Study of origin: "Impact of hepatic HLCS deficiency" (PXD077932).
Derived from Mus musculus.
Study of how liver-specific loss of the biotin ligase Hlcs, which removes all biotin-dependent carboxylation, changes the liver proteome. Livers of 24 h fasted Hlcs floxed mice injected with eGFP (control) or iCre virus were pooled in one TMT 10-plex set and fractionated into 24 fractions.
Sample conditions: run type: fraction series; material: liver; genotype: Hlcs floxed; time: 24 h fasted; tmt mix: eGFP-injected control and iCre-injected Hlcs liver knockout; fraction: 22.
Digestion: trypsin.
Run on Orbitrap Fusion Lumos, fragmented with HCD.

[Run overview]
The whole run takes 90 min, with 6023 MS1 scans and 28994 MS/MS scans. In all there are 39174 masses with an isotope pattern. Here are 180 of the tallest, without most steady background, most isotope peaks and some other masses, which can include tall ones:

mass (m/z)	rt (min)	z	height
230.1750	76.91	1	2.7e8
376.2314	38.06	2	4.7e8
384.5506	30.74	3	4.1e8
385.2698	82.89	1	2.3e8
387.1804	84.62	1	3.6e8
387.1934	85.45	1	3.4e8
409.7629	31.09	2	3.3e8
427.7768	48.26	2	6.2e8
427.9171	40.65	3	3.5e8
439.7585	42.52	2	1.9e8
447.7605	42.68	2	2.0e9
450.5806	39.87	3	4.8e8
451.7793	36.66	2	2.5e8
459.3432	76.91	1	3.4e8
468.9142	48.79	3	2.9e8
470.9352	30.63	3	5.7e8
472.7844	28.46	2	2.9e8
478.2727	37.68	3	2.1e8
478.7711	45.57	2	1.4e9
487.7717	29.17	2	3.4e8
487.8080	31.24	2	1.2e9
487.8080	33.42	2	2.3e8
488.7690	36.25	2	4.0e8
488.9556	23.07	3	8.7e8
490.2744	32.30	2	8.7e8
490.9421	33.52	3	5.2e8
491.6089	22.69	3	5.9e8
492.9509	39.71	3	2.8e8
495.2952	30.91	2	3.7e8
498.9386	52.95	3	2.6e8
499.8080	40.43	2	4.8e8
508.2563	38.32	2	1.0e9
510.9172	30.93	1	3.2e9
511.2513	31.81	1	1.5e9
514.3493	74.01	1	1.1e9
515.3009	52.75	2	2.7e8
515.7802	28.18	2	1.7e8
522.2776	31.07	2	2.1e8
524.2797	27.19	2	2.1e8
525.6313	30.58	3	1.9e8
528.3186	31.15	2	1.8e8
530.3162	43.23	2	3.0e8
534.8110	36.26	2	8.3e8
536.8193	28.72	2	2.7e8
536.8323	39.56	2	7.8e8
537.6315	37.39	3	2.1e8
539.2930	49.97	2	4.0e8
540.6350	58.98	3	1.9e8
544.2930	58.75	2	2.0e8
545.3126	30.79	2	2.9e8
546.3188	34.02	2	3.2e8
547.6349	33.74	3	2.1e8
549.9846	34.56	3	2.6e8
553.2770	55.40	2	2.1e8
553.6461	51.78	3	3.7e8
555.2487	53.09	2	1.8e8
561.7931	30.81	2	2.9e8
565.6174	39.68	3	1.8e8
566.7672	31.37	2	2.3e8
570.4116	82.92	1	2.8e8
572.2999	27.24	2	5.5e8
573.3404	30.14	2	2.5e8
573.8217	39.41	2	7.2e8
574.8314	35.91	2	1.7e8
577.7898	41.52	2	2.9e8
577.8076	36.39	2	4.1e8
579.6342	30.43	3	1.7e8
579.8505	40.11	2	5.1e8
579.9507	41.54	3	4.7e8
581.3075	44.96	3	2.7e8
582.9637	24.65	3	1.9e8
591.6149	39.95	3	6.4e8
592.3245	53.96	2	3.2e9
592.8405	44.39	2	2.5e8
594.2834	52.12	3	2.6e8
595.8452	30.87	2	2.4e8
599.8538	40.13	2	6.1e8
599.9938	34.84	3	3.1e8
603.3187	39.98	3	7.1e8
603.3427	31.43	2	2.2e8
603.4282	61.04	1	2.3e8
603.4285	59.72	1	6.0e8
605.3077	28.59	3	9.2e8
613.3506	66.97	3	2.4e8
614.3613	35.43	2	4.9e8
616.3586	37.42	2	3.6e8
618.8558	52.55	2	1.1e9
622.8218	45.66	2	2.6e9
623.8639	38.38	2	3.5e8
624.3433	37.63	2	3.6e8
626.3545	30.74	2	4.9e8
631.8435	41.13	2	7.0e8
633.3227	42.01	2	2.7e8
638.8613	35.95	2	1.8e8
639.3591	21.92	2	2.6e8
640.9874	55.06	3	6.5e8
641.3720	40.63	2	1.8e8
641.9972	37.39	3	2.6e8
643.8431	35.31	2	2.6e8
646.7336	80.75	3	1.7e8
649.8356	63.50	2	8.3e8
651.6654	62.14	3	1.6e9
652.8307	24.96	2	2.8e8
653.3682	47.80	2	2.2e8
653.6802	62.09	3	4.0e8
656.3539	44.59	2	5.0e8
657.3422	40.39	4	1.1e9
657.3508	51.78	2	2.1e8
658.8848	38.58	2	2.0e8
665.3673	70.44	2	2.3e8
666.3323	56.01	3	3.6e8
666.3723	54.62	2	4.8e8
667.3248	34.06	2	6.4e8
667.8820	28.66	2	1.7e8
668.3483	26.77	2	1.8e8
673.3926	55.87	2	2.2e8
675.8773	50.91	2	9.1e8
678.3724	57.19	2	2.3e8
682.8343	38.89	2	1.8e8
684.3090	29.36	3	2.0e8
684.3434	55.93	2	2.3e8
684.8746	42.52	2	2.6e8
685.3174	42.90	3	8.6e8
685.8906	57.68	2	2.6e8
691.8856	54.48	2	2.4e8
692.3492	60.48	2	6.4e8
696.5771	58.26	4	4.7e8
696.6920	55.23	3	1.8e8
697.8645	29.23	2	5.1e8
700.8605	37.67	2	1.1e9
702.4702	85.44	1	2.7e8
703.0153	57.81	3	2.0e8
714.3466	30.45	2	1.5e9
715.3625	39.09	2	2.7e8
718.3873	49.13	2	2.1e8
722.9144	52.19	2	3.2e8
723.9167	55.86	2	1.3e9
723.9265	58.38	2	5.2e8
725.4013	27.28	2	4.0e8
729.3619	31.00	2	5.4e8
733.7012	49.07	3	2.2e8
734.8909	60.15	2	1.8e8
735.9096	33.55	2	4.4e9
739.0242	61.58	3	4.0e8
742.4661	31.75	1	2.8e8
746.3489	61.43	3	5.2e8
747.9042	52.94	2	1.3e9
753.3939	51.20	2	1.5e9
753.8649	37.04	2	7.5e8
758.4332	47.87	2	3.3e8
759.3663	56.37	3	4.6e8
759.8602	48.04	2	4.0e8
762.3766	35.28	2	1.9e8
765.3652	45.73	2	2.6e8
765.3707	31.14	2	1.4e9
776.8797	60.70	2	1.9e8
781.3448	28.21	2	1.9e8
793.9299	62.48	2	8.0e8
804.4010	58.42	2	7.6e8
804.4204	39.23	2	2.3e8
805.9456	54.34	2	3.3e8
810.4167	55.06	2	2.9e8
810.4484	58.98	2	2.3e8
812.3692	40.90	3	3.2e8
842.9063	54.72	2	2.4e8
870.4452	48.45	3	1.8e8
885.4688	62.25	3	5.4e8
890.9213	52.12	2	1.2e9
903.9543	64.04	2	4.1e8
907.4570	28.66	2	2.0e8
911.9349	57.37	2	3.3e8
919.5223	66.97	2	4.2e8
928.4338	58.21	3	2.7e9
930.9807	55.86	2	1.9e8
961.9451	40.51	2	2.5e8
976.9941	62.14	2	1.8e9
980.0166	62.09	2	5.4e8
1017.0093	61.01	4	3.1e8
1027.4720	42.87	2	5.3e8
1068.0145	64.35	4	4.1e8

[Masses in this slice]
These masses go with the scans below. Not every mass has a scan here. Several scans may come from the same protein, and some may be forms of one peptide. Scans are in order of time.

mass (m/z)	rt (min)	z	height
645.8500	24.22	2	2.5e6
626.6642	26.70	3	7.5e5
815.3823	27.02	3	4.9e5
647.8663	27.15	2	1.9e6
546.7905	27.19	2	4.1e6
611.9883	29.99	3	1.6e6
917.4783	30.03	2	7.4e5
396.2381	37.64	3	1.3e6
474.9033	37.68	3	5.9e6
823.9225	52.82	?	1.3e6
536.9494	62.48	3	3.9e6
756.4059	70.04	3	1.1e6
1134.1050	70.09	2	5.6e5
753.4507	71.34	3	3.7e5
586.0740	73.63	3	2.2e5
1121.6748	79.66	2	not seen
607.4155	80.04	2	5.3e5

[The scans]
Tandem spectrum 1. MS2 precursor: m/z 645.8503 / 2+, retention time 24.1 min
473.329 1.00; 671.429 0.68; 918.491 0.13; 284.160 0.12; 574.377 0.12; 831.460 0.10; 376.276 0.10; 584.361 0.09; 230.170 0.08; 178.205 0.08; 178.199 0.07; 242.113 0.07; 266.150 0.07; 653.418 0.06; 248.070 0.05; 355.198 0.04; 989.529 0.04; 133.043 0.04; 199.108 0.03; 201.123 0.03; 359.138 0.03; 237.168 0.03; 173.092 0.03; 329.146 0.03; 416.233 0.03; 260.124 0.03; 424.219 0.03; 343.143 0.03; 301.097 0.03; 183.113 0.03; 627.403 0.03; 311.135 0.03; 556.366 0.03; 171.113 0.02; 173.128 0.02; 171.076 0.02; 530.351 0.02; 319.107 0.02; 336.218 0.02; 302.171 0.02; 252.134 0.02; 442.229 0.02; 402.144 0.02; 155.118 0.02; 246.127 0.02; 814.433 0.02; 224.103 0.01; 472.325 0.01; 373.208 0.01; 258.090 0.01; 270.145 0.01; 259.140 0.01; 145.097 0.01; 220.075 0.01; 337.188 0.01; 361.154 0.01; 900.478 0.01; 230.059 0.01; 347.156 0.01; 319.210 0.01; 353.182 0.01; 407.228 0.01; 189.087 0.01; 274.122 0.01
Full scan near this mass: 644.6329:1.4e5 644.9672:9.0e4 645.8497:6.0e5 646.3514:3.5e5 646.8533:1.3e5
ID: LSTASC[+57.0215]PTPK[+229.1629], 99%
Annotation:
| m/z | ion |
|---|---|
| 376.276 | y1 |
| 473.329 | y2 |
| 574.377 | y3 |
| 671.429 | y4 |
| 831.460 | y5 |
| 416.233 | y5²⁺ |
| 918.491 | y6 |
| 989.529 | y7 |
| 201.123 | b2 |
| 302.171 | b3 |
| 373.208 | b4 |
| 556.366 | y3-H2O |
| 653.418 | y4-H2O |
| 814.433 | y5-NH3 |
| 407.228 | y5-H2O²⁺ |
| 900.478 | y6-H2O |
| 183.113 | b2-H2O |
| 284.160 | b3-H2O |
| 355.198 | b4-H2O |
| 442.229 | b5-H2O |
| 173.128 | a2 |
| 145.097 | internal TA-CO |
| 171.076 | internal ST-H2O |
| 171.113 | internal PT-CO |
| 173.092 | internal TA |
| 189.087 | internal ST |
| 199.108 | internal PT |
| 220.075 | internal SC[+57.0215]-CO |
| 230.059 | internal SC[+57.0215]-H2O |
| 242.113 | internal STA-H2O |
| 248.070 | internal SC[+57.0215] |
| 258.090 | internal C[+57.0215]P |
| 260.124 | internal STA |
| 301.097 | internal ASC[+57.0215]-H2O |
| 319.107 | internal ASC[+57.0215] |
| 347.156 | internal STAS |
| 359.138 | internal C[+57.0215]PT |
| 133.043 | immonium C(cam) |
| 230.170 | cleaved tag |

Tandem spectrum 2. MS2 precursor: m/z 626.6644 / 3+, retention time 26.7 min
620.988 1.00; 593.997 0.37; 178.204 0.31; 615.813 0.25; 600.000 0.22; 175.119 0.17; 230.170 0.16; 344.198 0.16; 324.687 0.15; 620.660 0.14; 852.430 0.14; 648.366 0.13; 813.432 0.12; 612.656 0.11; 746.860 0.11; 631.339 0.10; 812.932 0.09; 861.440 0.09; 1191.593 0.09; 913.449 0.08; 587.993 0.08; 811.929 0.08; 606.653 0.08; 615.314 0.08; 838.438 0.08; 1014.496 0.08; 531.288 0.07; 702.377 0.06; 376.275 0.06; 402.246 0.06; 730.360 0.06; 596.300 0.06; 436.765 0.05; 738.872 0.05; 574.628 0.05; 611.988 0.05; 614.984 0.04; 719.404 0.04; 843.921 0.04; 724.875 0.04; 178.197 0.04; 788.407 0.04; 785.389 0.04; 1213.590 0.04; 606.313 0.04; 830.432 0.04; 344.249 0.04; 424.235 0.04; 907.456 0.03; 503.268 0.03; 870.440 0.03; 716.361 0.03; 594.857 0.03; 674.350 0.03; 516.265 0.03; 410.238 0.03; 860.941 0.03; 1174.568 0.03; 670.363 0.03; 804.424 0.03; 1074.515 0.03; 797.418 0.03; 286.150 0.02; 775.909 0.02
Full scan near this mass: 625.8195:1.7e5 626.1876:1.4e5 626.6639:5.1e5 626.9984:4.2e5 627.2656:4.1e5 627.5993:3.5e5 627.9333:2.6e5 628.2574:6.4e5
ID: [+229.1629]-RFDAQTGADREVQR, 99%
Annotation:
| m/z | ion |
|---|---|
| 175.119 | y1 |
| 402.246 | y3 |
| 531.288 | y4 |
| 344.198 | y5²⁺ |
| 516.265 | y9²⁺ |
| 615.813 | y11²⁺ |
| 746.860 | y13²⁺ |
| 648.366 | b3 |
| 324.687 | b3²⁺ |
| 719.404 | b4 |
| 424.235 | b5²⁺ |
| 503.268 | b7²⁺ |
| 1191.593 | b9 |
| 596.300 | b9²⁺ |
| 674.350 | b10²⁺ |
| 738.872 | b11²⁺ |
| 788.407 | b12²⁺ |
| 852.430 | b13²⁺ |
| 286.150 | y2-NH3 |
| 670.363 | y5-NH3 |
| 785.389 | y6-NH3 |
| 913.449 | y8-NH3 |
| 1014.496 | y9-NH3 |
| 1213.590 | y11-NH3 |
| 631.339 | b3-NH3 |
| 702.377 | b4-NH3 |
| 830.432 | b5-NH3 |
| 1174.568 | b9-NH3 |
| 730.360 | b11-NH3²⁺ |
| 843.921 | b13-NH3²⁺ |
| 620.660 | precursor-H2O³⁺ |
| 620.988 | precursor-NH3³⁺ |
| 230.170 | cleaved tag |

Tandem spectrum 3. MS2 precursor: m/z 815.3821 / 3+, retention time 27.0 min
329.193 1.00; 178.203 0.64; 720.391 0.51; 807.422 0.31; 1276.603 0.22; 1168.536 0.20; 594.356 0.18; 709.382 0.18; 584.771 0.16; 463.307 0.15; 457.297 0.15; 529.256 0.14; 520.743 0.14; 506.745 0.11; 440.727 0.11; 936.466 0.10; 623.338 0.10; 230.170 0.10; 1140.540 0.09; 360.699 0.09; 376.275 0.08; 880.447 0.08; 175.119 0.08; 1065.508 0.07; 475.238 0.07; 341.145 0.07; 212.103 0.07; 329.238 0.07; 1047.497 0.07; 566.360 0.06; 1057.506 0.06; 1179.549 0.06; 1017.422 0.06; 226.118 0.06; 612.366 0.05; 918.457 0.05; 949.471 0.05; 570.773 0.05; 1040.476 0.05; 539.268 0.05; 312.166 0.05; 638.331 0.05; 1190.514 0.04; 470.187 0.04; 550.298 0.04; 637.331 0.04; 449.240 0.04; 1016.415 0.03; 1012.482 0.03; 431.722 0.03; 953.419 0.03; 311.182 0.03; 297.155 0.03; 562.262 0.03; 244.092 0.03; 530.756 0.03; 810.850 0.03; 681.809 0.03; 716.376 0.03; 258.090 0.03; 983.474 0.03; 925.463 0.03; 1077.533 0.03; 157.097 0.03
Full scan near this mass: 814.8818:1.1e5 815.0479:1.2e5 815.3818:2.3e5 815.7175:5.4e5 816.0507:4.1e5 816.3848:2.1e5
ID: [+229.1629]-VQHN[+0.9840]GNC[+57.0215]QPNEESPC[+57.0215]SK[+229.1629], 99%
Annotation:
| m/z | ion |
|---|---|
| 376.275 | y1 |
| 463.307 | y2 |
| 623.338 | y3 |
| 720.391 | y4 |
| 360.699 | y4²⁺ |
| 807.422 | y5 |
| 936.466 | y6 |
| 1065.508 | y7 |
| 1179.549 | y8 |
| 1276.603 | y9 |
| 329.238 | b1 |
| 457.297 | b2 |
| 594.356 | b3 |
| 709.382 | b4 |
| 880.447 | b6 |
| 440.727 | b6²⁺ |
| 1040.476 | b7 |
| 520.743 | b7²⁺ |
| 1168.536 | b8 |
| 584.771 | b8²⁺ |
| 918.457 | y6-H2O |
| 1047.497 | y7-H2O |
| 431.722 | b6-H2O²⁺ |
| 681.809 | b10-NH3²⁺ |
| 810.850 | b12-NH3²⁺ |
| 566.360 | a3 |
| 1012.482 | a7 |
| 1140.540 | a8 |
| 212.103 | internal PN |
| 226.118 | internal QP |
| 244.092 | internal NE |
| 258.090 | internal PC[+57.0215] |
| 341.145 | internal PNE |
| 470.187 | internal PNEE |
| 230.170 | cleaved tag |

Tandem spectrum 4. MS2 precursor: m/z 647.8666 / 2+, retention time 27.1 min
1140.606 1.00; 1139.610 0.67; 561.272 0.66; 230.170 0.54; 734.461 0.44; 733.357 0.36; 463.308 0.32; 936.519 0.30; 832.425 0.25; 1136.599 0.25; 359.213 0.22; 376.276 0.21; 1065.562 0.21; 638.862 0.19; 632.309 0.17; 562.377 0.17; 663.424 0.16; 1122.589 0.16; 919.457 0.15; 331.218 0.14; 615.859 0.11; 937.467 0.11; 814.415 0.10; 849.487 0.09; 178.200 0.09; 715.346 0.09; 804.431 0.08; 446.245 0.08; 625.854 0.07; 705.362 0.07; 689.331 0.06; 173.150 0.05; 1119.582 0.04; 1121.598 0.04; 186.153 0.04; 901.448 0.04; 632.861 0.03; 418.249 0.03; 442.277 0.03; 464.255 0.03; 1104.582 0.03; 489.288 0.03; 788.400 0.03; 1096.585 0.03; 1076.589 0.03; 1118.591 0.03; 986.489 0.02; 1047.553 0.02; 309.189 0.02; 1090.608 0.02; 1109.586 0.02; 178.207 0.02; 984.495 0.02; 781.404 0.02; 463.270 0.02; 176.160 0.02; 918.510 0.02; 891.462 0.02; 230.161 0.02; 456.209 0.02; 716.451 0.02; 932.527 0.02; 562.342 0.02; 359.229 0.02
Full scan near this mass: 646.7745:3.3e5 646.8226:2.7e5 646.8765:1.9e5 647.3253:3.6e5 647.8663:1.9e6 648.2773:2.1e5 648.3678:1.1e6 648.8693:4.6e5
ID: [+229.1629]-ESDATVSK[+229.1629], 99%
Annotation:
| m/z | ion |
|---|---|
| 376.276 | y1 |
| 463.308 | y2 |
| 562.377 | y3 |
| 663.424 | y4 |
| 734.461 | y5 |
| 849.487 | y6 |
| 936.519 | y7 |
| 359.213 | b1 |
| 446.245 | b2 |
| 561.272 | b3 |
| 632.309 | b4 |
| 733.357 | b5 |
| 832.425 | b6 |
| 919.457 | b7 |
| 716.451 | y5-H2O |
| 918.510 | y7-H2O |
| 715.346 | b5-H2O |
| 814.415 | b6-H2O |
| 901.448 | b7-H2O |
| 331.218 | a1 |
| 418.249 | a2 |
| 705.362 | a5 |
| 804.431 | a6 |
| 891.462 | a7 |
| 638.862 | precursor-H2O²⁺ |
| 230.170 | cleaved tag |

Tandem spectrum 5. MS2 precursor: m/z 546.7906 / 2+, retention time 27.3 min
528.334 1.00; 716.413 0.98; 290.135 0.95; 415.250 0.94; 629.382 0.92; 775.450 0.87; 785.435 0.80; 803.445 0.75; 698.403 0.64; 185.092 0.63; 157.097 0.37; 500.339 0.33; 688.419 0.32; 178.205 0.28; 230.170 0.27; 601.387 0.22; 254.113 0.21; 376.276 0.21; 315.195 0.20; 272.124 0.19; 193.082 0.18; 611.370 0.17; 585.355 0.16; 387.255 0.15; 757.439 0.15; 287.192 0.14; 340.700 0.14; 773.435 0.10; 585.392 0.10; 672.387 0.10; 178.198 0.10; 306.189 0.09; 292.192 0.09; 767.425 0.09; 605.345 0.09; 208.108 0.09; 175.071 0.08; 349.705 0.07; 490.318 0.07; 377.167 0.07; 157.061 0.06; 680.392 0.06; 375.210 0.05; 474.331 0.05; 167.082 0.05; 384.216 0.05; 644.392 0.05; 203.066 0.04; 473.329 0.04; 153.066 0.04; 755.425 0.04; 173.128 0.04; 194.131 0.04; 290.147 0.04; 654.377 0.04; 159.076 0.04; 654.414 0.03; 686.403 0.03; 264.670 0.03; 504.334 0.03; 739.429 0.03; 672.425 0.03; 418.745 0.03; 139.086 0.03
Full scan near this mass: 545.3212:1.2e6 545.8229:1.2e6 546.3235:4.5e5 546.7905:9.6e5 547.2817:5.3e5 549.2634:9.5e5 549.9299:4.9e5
ID: [+229.1629]-GQLTSSPSS, 99%
Annotation:
| m/z | ion |
|---|---|
| 193.082 | y2 |
| 290.135 | y3 |
| 377.167 | y4 |
| 287.192 | b1 |
| 415.250 | b2 |
| 528.334 | b3 |
| 629.382 | b4 |
| 716.413 | b5 |
| 803.445 | b6 |
| 175.071 | y2-H2O |
| 272.124 | y3-H2O |
| 611.370 | b4-H2O |
| 698.403 | b5-H2O |
| 785.435 | b6-H2O |
| 387.255 | a2 |
| 500.339 | a3 |
| 601.387 | a4 |
| 688.419 | a5 |
| 775.450 | a6 |
| 157.097 | internal SP-CO |
| 167.082 | internal SP-H2O |
| 185.092 | internal SP |
| 230.170 | cleaved tag |

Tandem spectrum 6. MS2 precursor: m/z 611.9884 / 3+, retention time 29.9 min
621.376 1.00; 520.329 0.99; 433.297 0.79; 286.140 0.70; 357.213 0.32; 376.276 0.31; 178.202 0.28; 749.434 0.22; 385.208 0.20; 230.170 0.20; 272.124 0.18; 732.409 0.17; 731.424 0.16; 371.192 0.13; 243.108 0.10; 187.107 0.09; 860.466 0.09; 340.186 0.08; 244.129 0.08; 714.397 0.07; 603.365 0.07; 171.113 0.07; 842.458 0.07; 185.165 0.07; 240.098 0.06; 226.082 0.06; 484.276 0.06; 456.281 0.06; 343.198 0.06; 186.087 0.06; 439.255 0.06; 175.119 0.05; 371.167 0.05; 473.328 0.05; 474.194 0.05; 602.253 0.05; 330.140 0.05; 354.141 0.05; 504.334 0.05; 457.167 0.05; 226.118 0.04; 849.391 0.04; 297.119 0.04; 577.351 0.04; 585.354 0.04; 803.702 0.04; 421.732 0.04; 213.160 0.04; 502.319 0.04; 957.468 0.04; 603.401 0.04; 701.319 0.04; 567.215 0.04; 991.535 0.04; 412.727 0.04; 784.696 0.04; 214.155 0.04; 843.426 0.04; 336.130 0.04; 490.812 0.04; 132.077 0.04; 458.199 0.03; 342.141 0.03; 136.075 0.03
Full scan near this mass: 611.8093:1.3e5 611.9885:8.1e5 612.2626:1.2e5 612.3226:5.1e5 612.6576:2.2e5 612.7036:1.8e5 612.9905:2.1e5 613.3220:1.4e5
ID: IGDVVGSSGANQQTSGK[+229.1629], 99%
Annotation:
| m/z | ion |
|---|---|
| 376.276 | y1 |
| 433.297 | y2 |
| 520.329 | y3 |
| 621.376 | y4 |
| 749.434 | y5 |
| 439.255 | y6²⁺ |
| 991.535 | y7 |
| 171.113 | b2 |
| 286.140 | b3 |
| 385.208 | b4 |
| 484.276 | b5 |
| 843.426 | b10 |
| 957.468 | b11 |
| 502.319 | y3-H2O |
| 603.365 | y4-H2O |
| 731.424 | y5-H2O |
| 732.409 | y5-NH3 |
| 860.466 | y6-NH3 |
| 357.213 | a4 |
| 456.281 | a5 |
| 186.087 | internal AN |
| 226.118 | internal VGS-H2O |
| 243.108 | internal NQ |
| 244.129 | internal VGS |
| 272.124 | internal GDV |
| 330.140 | internal SGAN |
| 343.198 | internal VVGS |
| 371.167 | internal NQQ |
| 371.192 | internal GDVV |
| 230.170 | cleaved tag |

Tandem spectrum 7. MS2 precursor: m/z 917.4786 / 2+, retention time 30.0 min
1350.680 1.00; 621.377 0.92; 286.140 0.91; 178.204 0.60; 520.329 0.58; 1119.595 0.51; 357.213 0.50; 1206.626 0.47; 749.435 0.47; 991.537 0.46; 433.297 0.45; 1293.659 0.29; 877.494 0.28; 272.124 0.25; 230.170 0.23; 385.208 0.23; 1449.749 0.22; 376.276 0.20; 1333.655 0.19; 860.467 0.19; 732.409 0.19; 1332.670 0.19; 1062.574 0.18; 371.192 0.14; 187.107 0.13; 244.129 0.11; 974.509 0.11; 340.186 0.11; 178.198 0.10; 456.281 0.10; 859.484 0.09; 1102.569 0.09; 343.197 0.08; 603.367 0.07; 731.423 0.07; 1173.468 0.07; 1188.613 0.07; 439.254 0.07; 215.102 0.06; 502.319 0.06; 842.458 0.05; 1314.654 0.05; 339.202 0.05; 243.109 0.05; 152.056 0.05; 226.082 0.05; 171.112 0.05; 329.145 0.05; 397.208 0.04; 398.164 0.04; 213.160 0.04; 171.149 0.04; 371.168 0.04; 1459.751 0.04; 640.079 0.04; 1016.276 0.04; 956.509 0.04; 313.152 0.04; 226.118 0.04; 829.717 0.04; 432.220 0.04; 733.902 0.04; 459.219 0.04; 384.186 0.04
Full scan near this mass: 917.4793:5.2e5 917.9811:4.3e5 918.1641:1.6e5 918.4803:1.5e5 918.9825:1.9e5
The same neutral mass as scan 6, in a different charge state and at about the same time. The peaks in common include scan 6's b3, b4, y1, y2, y3, y4, y5 and y7.
ID: IGDVVGSSGANQQTSGK[+229.1629], 99%
Annotation:
| m/z | ion |
|---|---|
| 376.276 | y1 |
| 433.297 | y2 |
| 520.329 | y3 |
| 621.377 | y4 |
| 749.435 | y5 |
| 877.494 | y6 |
| 991.537 | y7 |
| 1062.574 | y8 |
| 1119.595 | y9 |
| 1206.626 | y10 |
| 1293.659 | y11 |
| 1350.680 | y12 |
| 1449.749 | y13 |
| 171.112 | b2 |
| 286.140 | b3 |
| 385.208 | b4 |
| 502.319 | y3-H2O |
| 603.367 | y4-H2O |
| 731.423 | y5-H2O |
| 732.409 | y5-NH3 |
| 859.484 | y6-H2O |
| 860.467 | y6-NH3 |
| 974.509 | y7-NH3 |
| 1102.569 | y9-NH3 |
| 1188.613 | y10-H2O |
| 1332.670 | y12-H2O |
| 1333.655 | y12-NH3 |
| 357.213 | a4 |
| 187.107 | internal DV-CO |
| 215.102 | internal DV |
| 226.118 | internal VGS-H2O |
| 243.109 | internal NQ |
| 244.129 | internal VGS |
| 272.124 | internal GDV |
| 343.197 | internal VVGS |
| 371.168 | internal NQQ |
| 371.192 | internal GDVV |
| 230.170 | cleaved tag |

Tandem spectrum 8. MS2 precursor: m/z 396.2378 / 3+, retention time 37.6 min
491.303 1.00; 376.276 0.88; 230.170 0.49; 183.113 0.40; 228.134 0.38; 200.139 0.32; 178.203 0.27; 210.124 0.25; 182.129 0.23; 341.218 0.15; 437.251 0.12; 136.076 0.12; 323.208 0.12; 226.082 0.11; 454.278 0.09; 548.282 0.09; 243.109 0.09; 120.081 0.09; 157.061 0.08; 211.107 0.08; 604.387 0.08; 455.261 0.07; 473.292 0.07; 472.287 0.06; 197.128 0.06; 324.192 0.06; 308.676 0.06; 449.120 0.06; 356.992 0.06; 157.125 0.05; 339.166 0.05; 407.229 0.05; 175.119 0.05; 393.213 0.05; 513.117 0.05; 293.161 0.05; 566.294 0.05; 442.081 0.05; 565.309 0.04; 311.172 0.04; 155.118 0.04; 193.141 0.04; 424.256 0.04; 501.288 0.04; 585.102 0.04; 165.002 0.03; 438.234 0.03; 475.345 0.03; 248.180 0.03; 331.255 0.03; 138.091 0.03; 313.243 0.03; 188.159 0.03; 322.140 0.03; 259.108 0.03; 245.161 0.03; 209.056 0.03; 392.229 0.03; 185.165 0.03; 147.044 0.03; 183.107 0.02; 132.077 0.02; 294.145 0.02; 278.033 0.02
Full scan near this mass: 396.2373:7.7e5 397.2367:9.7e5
ID: QVLNQIDK[+229.1629], 99%
Annotation:
| m/z | ion |
|---|---|
| 376.276 | y1 |
| 491.303 | y2 |
| 604.387 | y3 |
| 228.134 | b2 |
| 341.218 | b3 |
| 455.261 | b4 |
| 473.292 | y2-H2O |
| 210.124 | b2-H2O |
| 211.107 | b2-NH3 |
| 323.208 | b3-H2O |
| 324.192 | b3-NH3 |
| 437.251 | b4-H2O |
| 438.234 | b4-NH3 |
| 565.309 | b5-H2O |
| 566.294 | b5-NH3 |
| 200.139 | a2 |
| 243.109 | internal NQ |
| 230.170 | cleaved tag |

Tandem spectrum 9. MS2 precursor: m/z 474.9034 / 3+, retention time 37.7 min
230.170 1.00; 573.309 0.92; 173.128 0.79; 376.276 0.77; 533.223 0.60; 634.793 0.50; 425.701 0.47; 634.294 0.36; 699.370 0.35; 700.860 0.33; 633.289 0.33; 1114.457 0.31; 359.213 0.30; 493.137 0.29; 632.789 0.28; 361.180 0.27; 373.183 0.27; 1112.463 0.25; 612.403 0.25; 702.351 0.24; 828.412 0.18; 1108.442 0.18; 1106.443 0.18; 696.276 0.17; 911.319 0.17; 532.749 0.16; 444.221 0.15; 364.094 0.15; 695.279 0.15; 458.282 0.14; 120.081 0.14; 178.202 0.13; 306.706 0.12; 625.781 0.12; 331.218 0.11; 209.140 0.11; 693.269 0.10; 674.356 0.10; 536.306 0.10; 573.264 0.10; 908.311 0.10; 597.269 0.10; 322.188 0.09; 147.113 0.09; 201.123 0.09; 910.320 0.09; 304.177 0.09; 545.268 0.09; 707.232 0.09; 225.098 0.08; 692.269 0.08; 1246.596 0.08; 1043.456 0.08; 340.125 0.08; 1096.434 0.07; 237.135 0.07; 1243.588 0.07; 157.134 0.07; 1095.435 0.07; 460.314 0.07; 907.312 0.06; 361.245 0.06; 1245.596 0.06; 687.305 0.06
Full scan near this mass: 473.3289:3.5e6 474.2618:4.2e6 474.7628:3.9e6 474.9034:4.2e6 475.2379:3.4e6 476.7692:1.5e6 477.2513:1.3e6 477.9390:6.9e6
ID: [+229.1629]-EVDEYC[+57.0215]K[+229.1629] + a sodium ion in place of a proton (+21.982 Da) (site open), 90%
Annotation:
| m/z | ion |
|---|---|
| 376.276 | y1 |
| 536.306 | y2 |
| 699.370 | y3 |
| 425.701 | y4²⁺ |
| 532.749 | y6²⁺ |
| 359.213 | b1 |
| 458.282 | b2 |
| 573.309 | b3 |
| 331.218 | a1 |
| 230.170 | cleaved tag |

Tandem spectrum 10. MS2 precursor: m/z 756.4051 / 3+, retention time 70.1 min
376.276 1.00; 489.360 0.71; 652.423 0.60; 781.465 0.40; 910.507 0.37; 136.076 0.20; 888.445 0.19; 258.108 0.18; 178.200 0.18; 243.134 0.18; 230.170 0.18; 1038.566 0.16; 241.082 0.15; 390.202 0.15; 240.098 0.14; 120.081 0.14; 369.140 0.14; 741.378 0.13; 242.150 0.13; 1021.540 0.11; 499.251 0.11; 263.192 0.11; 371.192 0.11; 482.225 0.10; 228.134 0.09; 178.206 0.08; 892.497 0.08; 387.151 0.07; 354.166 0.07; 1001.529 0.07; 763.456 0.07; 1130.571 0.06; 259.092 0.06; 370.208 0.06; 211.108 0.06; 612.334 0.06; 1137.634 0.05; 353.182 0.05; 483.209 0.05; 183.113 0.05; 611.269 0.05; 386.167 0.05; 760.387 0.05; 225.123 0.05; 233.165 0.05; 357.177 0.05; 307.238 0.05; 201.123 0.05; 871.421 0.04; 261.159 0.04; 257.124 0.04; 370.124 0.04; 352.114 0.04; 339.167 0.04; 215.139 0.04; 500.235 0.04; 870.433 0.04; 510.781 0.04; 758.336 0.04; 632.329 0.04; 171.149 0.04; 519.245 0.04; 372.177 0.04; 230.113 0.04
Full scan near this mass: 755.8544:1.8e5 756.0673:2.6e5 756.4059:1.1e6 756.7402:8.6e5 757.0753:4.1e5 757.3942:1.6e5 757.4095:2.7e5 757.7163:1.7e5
ID: LQQELEFLEVQEEYIK[+229.1629], 99%
Annotation:
| m/z | ion |
|---|---|
| 376.276 | y1 |
| 489.360 | y2 |
| 652.423 | y3 |
| 781.465 | y4 |
| 910.507 | y5 |
| 1038.566 | y6 |
| 1137.634 | y7 |
| 242.150 | b2 |
| 370.208 | b3 |
| 499.251 | b4 |
| 612.334 | b5 |
| 741.378 | b6 |
| 888.445 | b7 |
| 1001.529 | b8 |
| 1130.571 | b9 |
| 763.456 | y4-H2O |
| 892.497 | y5-H2O |
| 1021.540 | y6-NH3 |
| 510.781 | y6-H2O²⁺ |
| 225.123 | b2-NH3 |
| 353.182 | b3-NH3 |
| 482.225 | b4-NH3 |
| 870.433 | b7-H2O |
| 871.421 | b7-NH3 |
| 215.139 | internal EL-CO |
| 228.134 | internal VQ |
| 230.113 | internal QE-CO |
| 233.165 | internal FL-CO |
| 240.098 | internal QE-H2O |
| 241.082 | internal EE-H2O |
| 243.134 | internal EL |
| 257.124 | internal QQ |
| 258.108 | internal QE |
| 259.092 | internal EE |
| 261.159 | internal FL |
| 339.167 | internal EVQ-H2O |
| 354.166 | internal ELE-H2O |
| 357.177 | internal EVQ |
| 369.140 | internal QEE-H2O |
| 371.192 | internal QEL |
| 372.177 | internal ELE |
| 386.167 | internal QQE |
| 387.151 | internal QEE |
| 390.202 | internal LEF |
| 500.235 | internal QELE |
| 519.245 | internal ELEF |
| 120.081 | immonium F |
| 136.076 | immonium Y |
| 230.170 | cleaved tag |

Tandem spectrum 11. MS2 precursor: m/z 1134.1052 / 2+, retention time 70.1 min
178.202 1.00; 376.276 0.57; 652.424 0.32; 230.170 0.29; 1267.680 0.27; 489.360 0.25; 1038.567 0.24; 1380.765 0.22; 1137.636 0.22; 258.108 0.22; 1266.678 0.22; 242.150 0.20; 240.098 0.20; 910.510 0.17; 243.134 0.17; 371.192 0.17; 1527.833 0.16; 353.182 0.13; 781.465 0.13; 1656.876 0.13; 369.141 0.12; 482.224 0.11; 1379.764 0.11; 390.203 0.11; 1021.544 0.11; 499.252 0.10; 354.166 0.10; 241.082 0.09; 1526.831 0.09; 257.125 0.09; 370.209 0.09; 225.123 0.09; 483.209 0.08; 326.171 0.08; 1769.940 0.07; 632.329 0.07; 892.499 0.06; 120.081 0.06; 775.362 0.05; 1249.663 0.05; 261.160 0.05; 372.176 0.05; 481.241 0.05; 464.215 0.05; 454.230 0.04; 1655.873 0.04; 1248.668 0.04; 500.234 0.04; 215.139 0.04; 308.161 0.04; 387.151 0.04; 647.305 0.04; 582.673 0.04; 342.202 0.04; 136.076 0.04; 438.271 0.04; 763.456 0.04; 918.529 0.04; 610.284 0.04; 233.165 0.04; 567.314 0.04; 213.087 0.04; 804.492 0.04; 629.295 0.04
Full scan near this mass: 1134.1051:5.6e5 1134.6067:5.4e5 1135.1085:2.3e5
The same neutral mass as scan 10, in a different charge state and at about the same time. The peaks in common include scan 10's b4, y1, y2, y3, y4, y5, y6 and y7.
ID: LQQELEFLEVQEEYIK[+229.1629], 99%
Annotation:
| m/z | ion |
|---|---|
| 376.276 | y1 |
| 489.360 | y2 |
| 652.424 | y3 |
| 781.465 | y4 |
| 910.510 | y5 |
| 1038.567 | y6 |
| 1137.636 | y7 |
| 1266.678 | y8 |
| 1379.764 | y9 |
| 1526.831 | y10 |
| 1655.873 | y11 |
| 242.150 | b2 |
| 370.209 | b3 |
| 499.252 | b4 |
| 763.456 | y4-H2O |
| 892.499 | y5-H2O |
| 1021.544 | y6-NH3 |
| 1248.668 | y8-H2O |
| 225.123 | b2-NH3 |
| 353.182 | b3-NH3 |
| 481.241 | b4-H2O |
| 482.224 | b4-NH3 |
| 215.139 | internal EL-CO |
| 233.165 | internal FL-CO |
| 240.098 | internal QE-H2O |
| 243.134 | internal EL |
| 257.125 | internal QQ |
| 258.108 | internal QE |
| 261.160 | internal FL |
| 342.202 | internal LEV |
| 354.166 | internal ELE-H2O |
| 369.141 | internal QEE-H2O |
| 371.192 | internal QEL |
| 372.176 | internal ELE |
| 387.151 | internal QEE |
| 390.203 | internal LEF |
| 500.234 | internal QELE |
| 120.081 | immonium F |
| 136.076 | immonium Y |
| 230.170 | cleaved tag |
| 1249.663 | y8-H2O 13C |
| 1267.680 | y8 13C |

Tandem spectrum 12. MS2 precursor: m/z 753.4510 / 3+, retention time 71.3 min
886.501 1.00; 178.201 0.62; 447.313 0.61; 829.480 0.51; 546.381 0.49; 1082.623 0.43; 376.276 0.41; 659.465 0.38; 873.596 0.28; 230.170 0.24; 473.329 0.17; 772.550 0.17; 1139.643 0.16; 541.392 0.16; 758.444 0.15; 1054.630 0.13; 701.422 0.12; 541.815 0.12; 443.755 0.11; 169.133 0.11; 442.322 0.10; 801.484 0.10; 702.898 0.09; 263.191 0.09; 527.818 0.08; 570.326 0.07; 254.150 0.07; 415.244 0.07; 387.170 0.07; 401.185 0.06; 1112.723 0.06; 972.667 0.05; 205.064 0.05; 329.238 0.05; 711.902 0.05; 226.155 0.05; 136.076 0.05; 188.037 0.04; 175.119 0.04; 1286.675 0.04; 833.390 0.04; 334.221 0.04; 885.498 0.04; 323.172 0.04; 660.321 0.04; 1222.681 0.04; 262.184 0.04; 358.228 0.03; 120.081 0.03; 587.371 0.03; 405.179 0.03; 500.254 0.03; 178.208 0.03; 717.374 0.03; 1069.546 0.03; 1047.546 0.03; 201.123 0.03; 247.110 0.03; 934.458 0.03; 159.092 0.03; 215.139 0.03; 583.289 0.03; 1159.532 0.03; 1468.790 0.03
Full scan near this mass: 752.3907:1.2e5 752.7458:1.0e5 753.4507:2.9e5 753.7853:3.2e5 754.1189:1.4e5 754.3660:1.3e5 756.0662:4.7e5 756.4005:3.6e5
ID: [+229.1629]-VLVC[+57.0215]GAGPVGM[+15.9949]VTLLVAK[+229.1629], 99%
Annotation:
| m/z | ion |
|---|---|
| 376.276 | y1 |
| 447.313 | y2 |
| 546.381 | y3 |
| 659.465 | y4 |
| 772.550 | y5 |
| 873.596 | y6 |
| 972.667 | y7 |
| 329.238 | b1 |
| 442.322 | b2 |
| 541.392 | b3 |
| 701.422 | b4 |
| 758.444 | b5 |
| 829.480 | b6 |
| 886.501 | b7 |
| 1082.623 | b9 |
| 1139.643 | b10 |
| 1286.675 | b11 |
| 1112.723 | y9-CH4SO |
| 1222.681 | b11-CH4SO |
| 1468.790 | b13-H2O |
| 801.484 | a6 |
| 1054.630 | a9 |
| 201.123 | internal VT |
| 205.064 | internal GM[+15.9949] |
| 215.139 | internal TL |
| 247.110 | internal M[+15.9949]V |
| 254.150 | internal GPV |
| 401.185 | internal PVGM[+15.9949] |
| 405.179 | internal GM[+15.9949]VT |
| 500.254 | internal PVGM[+15.9949]V |
| 230.170 | cleaved tag |

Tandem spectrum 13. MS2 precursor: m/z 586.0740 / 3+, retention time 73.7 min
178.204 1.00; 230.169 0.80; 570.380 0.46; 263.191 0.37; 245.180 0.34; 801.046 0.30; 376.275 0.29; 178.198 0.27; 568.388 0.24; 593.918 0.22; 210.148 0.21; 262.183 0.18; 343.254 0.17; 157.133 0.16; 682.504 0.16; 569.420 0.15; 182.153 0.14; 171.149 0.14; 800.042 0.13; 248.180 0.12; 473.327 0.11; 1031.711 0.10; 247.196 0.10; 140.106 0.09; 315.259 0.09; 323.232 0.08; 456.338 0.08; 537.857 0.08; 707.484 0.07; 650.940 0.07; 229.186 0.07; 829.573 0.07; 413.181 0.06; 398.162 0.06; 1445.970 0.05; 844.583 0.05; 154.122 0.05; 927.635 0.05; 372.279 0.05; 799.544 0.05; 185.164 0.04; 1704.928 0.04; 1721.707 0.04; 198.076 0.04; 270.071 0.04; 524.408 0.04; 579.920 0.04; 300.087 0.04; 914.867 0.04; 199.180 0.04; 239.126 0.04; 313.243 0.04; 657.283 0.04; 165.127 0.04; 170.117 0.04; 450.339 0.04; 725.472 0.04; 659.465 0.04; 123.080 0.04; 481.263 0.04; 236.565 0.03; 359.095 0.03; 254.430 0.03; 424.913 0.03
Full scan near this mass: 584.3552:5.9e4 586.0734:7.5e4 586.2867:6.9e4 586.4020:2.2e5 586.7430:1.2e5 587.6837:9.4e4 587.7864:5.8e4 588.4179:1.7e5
ID: [+229.1629]-ILLLFK[+229.1629]PPK[+229.1629], 99%
Annotation:
| m/z | ion |
|---|---|
| 376.275 | y1 |
| 473.327 | y2 |
| 570.380 | y3 |
| 927.635 | y4 |
| 537.857 | y5²⁺ |
| 650.940 | y7²⁺ |
| 707.484 | y8²⁺ |
| 343.254 | b1 |
| 456.338 | b2 |
| 569.420 | b3 |
| 682.504 | b4 |
| 829.573 | b5 |
| 593.918 | b6²⁺ |
| 315.259 | a1 |
| 230.169 | cleaved tag |

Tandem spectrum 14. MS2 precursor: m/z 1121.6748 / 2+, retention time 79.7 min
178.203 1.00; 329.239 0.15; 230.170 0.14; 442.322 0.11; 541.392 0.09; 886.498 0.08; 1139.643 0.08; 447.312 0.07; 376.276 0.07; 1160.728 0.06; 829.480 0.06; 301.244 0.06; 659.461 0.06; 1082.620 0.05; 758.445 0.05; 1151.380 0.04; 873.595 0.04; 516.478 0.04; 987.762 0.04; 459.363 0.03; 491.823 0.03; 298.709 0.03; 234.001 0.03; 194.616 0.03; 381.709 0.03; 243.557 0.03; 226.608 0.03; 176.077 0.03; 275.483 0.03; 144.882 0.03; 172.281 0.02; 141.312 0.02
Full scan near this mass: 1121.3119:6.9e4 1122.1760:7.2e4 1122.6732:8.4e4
Against scan 12, the neutral mass is about 16.00 Da lighter. Shared peaks include scan 12's b6, b7, b9, b10, y1, y2, y4 and y6.
ID: [+229.1629]-VLVC[+57.0215]GAGPVGMVTLLVAK[+229.1629], 99%
Annotation:
| m/z | ion |
|---|---|
| 376.276 | y1 |
| 447.312 | y2 |
| 659.461 | y4 |
| 873.595 | y6 |
| 1160.728 | y9 |
| 329.239 | b1 |
| 442.322 | b2 |
| 541.392 | b3 |
| 758.445 | b5 |
| 829.480 | b6 |
| 886.498 | b7 |
| 1082.620 | b9 |
| 1139.643 | b10 |
| 301.244 | a1 |
| 230.170 | cleaved tag |

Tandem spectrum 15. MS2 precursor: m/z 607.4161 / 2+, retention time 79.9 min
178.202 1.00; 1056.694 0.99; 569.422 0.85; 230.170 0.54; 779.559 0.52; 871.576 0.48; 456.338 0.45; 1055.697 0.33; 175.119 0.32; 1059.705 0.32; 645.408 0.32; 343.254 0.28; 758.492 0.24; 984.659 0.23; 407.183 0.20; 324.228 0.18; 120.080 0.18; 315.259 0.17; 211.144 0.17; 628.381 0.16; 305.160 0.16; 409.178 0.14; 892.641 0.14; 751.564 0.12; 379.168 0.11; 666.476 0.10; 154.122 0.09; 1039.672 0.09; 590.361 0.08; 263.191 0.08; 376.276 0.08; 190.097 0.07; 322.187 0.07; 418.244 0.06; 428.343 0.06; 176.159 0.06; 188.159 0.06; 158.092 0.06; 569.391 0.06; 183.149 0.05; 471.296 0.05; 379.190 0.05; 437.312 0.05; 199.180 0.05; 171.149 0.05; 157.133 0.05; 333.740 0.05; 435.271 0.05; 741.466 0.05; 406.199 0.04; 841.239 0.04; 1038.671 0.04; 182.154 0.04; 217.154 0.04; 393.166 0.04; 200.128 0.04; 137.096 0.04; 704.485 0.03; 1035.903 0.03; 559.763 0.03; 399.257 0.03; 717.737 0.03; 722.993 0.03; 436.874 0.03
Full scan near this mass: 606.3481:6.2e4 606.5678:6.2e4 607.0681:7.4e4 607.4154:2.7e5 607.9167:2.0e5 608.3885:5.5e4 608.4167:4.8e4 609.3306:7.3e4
ID: [+229.1629]-LILPLIFR, 99%
Annotation:
| m/z | ion |
|---|---|
| 175.119 | y1 |
| 322.187 | y2 |
| 435.271 | y3 |
| 645.408 | y5 |
| 758.492 | y6 |
| 871.576 | y7 |
| 343.254 | b1 |
| 456.338 | b2 |
| 569.422 | b3 |
| 666.476 | b4 |
| 779.559 | b5 |
| 892.641 | b6 |
| 158.092 | y1-NH3 |
| 305.160 | y2-NH3 |
| 418.244 | y3-NH3 |
| 628.381 | y5-NH3 |
| 741.466 | y6-NH3 |
| 315.259 | a1 |
| 428.343 | a2 |
| 751.564 | a5 |
| 183.149 | internal LP-CO |
| 211.144 | internal LP |
| 324.228 | internal ILP |
| 437.312 | internal ILPL |
| 471.296 | internal PLIF |
| 120.080 | immonium F |
| 230.170 | cleaved tag |

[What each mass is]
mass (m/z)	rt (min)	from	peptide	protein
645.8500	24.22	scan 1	LSTASC[+57.0215]PTPK[+229.1629]	Gphn
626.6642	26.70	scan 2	[+229.1629]-RFDAQTGADREVQR	Psmc4
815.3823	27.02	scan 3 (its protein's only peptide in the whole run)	[+229.1629]-VQHN[+0.9840]GNC[+57.0215]QPNEESPC[+57.0215]SK[+229.1629]	Srek1 (rests on one peptide)
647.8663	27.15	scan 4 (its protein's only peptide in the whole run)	[+229.1629]-ESDATVSK[+229.1629]	Srek1 (rests on one peptide)
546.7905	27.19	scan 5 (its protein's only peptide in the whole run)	[+229.1629]-GQLTSSPSS	Chkb (rests on one peptide)
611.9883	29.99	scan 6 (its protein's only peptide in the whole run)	IGDVVGSSGANQQTSGK[+229.1629]	Plaa (rests on one peptide)
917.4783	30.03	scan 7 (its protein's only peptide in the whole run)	IGDVVGSSGANQQTSGK[+229.1629]	Plaa (rests on one peptide)
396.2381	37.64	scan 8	QVLNQIDK[+229.1629]	Ahsg
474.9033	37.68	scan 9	[+229.1629]-EVDEYC[+57.0215]K[+229.1629] with a sodium ion in place of a proton (+21.982 Da) (unlocalised)	Sord
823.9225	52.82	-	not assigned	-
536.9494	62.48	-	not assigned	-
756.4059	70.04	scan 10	LQQELEFLEVQEEYIK[+229.1629]	Psmc4
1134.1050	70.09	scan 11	LQQELEFLEVQEEYIK[+229.1629]	Psmc4
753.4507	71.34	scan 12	[+229.1629]-VLVC[+57.0215]GAGPVGM[+15.9949]VTLLVAK[+229.1629]	Sord
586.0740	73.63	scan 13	[+229.1629]-ILLLFK[+229.1629]PPK[+229.1629]	Slc4a1
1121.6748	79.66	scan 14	[+229.1629]-VLVC[+57.0215]GAGPVGMVTLLVAK[+229.1629]	Sord
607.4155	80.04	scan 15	[+229.1629]-LILPLIFR	Slc4a1

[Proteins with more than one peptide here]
- Scans 2, 10 and 11: 2 peptides of 26S proteasome regulatory subunit 6B (Psmc4, P54775). These scans cover residues 47-62 and 274-287 of its 418 residues.
- Scans 3 and 4: 2 peptides of Splicing regulatory glutamine/lysine-rich protein 1 (Srek1, Q8BZX4). These scans cover residues 451-458 and 474-490 of its 494 residues.
- Scans 9, 12 and 14: 2 peptides of Sorbitol dehydrogenase (Sord, Q64442). These scans cover residues 101-107 and 176-193 of its 357 residues.
- Scans 13 and 15: 2 peptides of Band 3 anion transport protein (Slc4a1, P04919). These scans cover residues 827-835 and 890-897 of its 929 residues.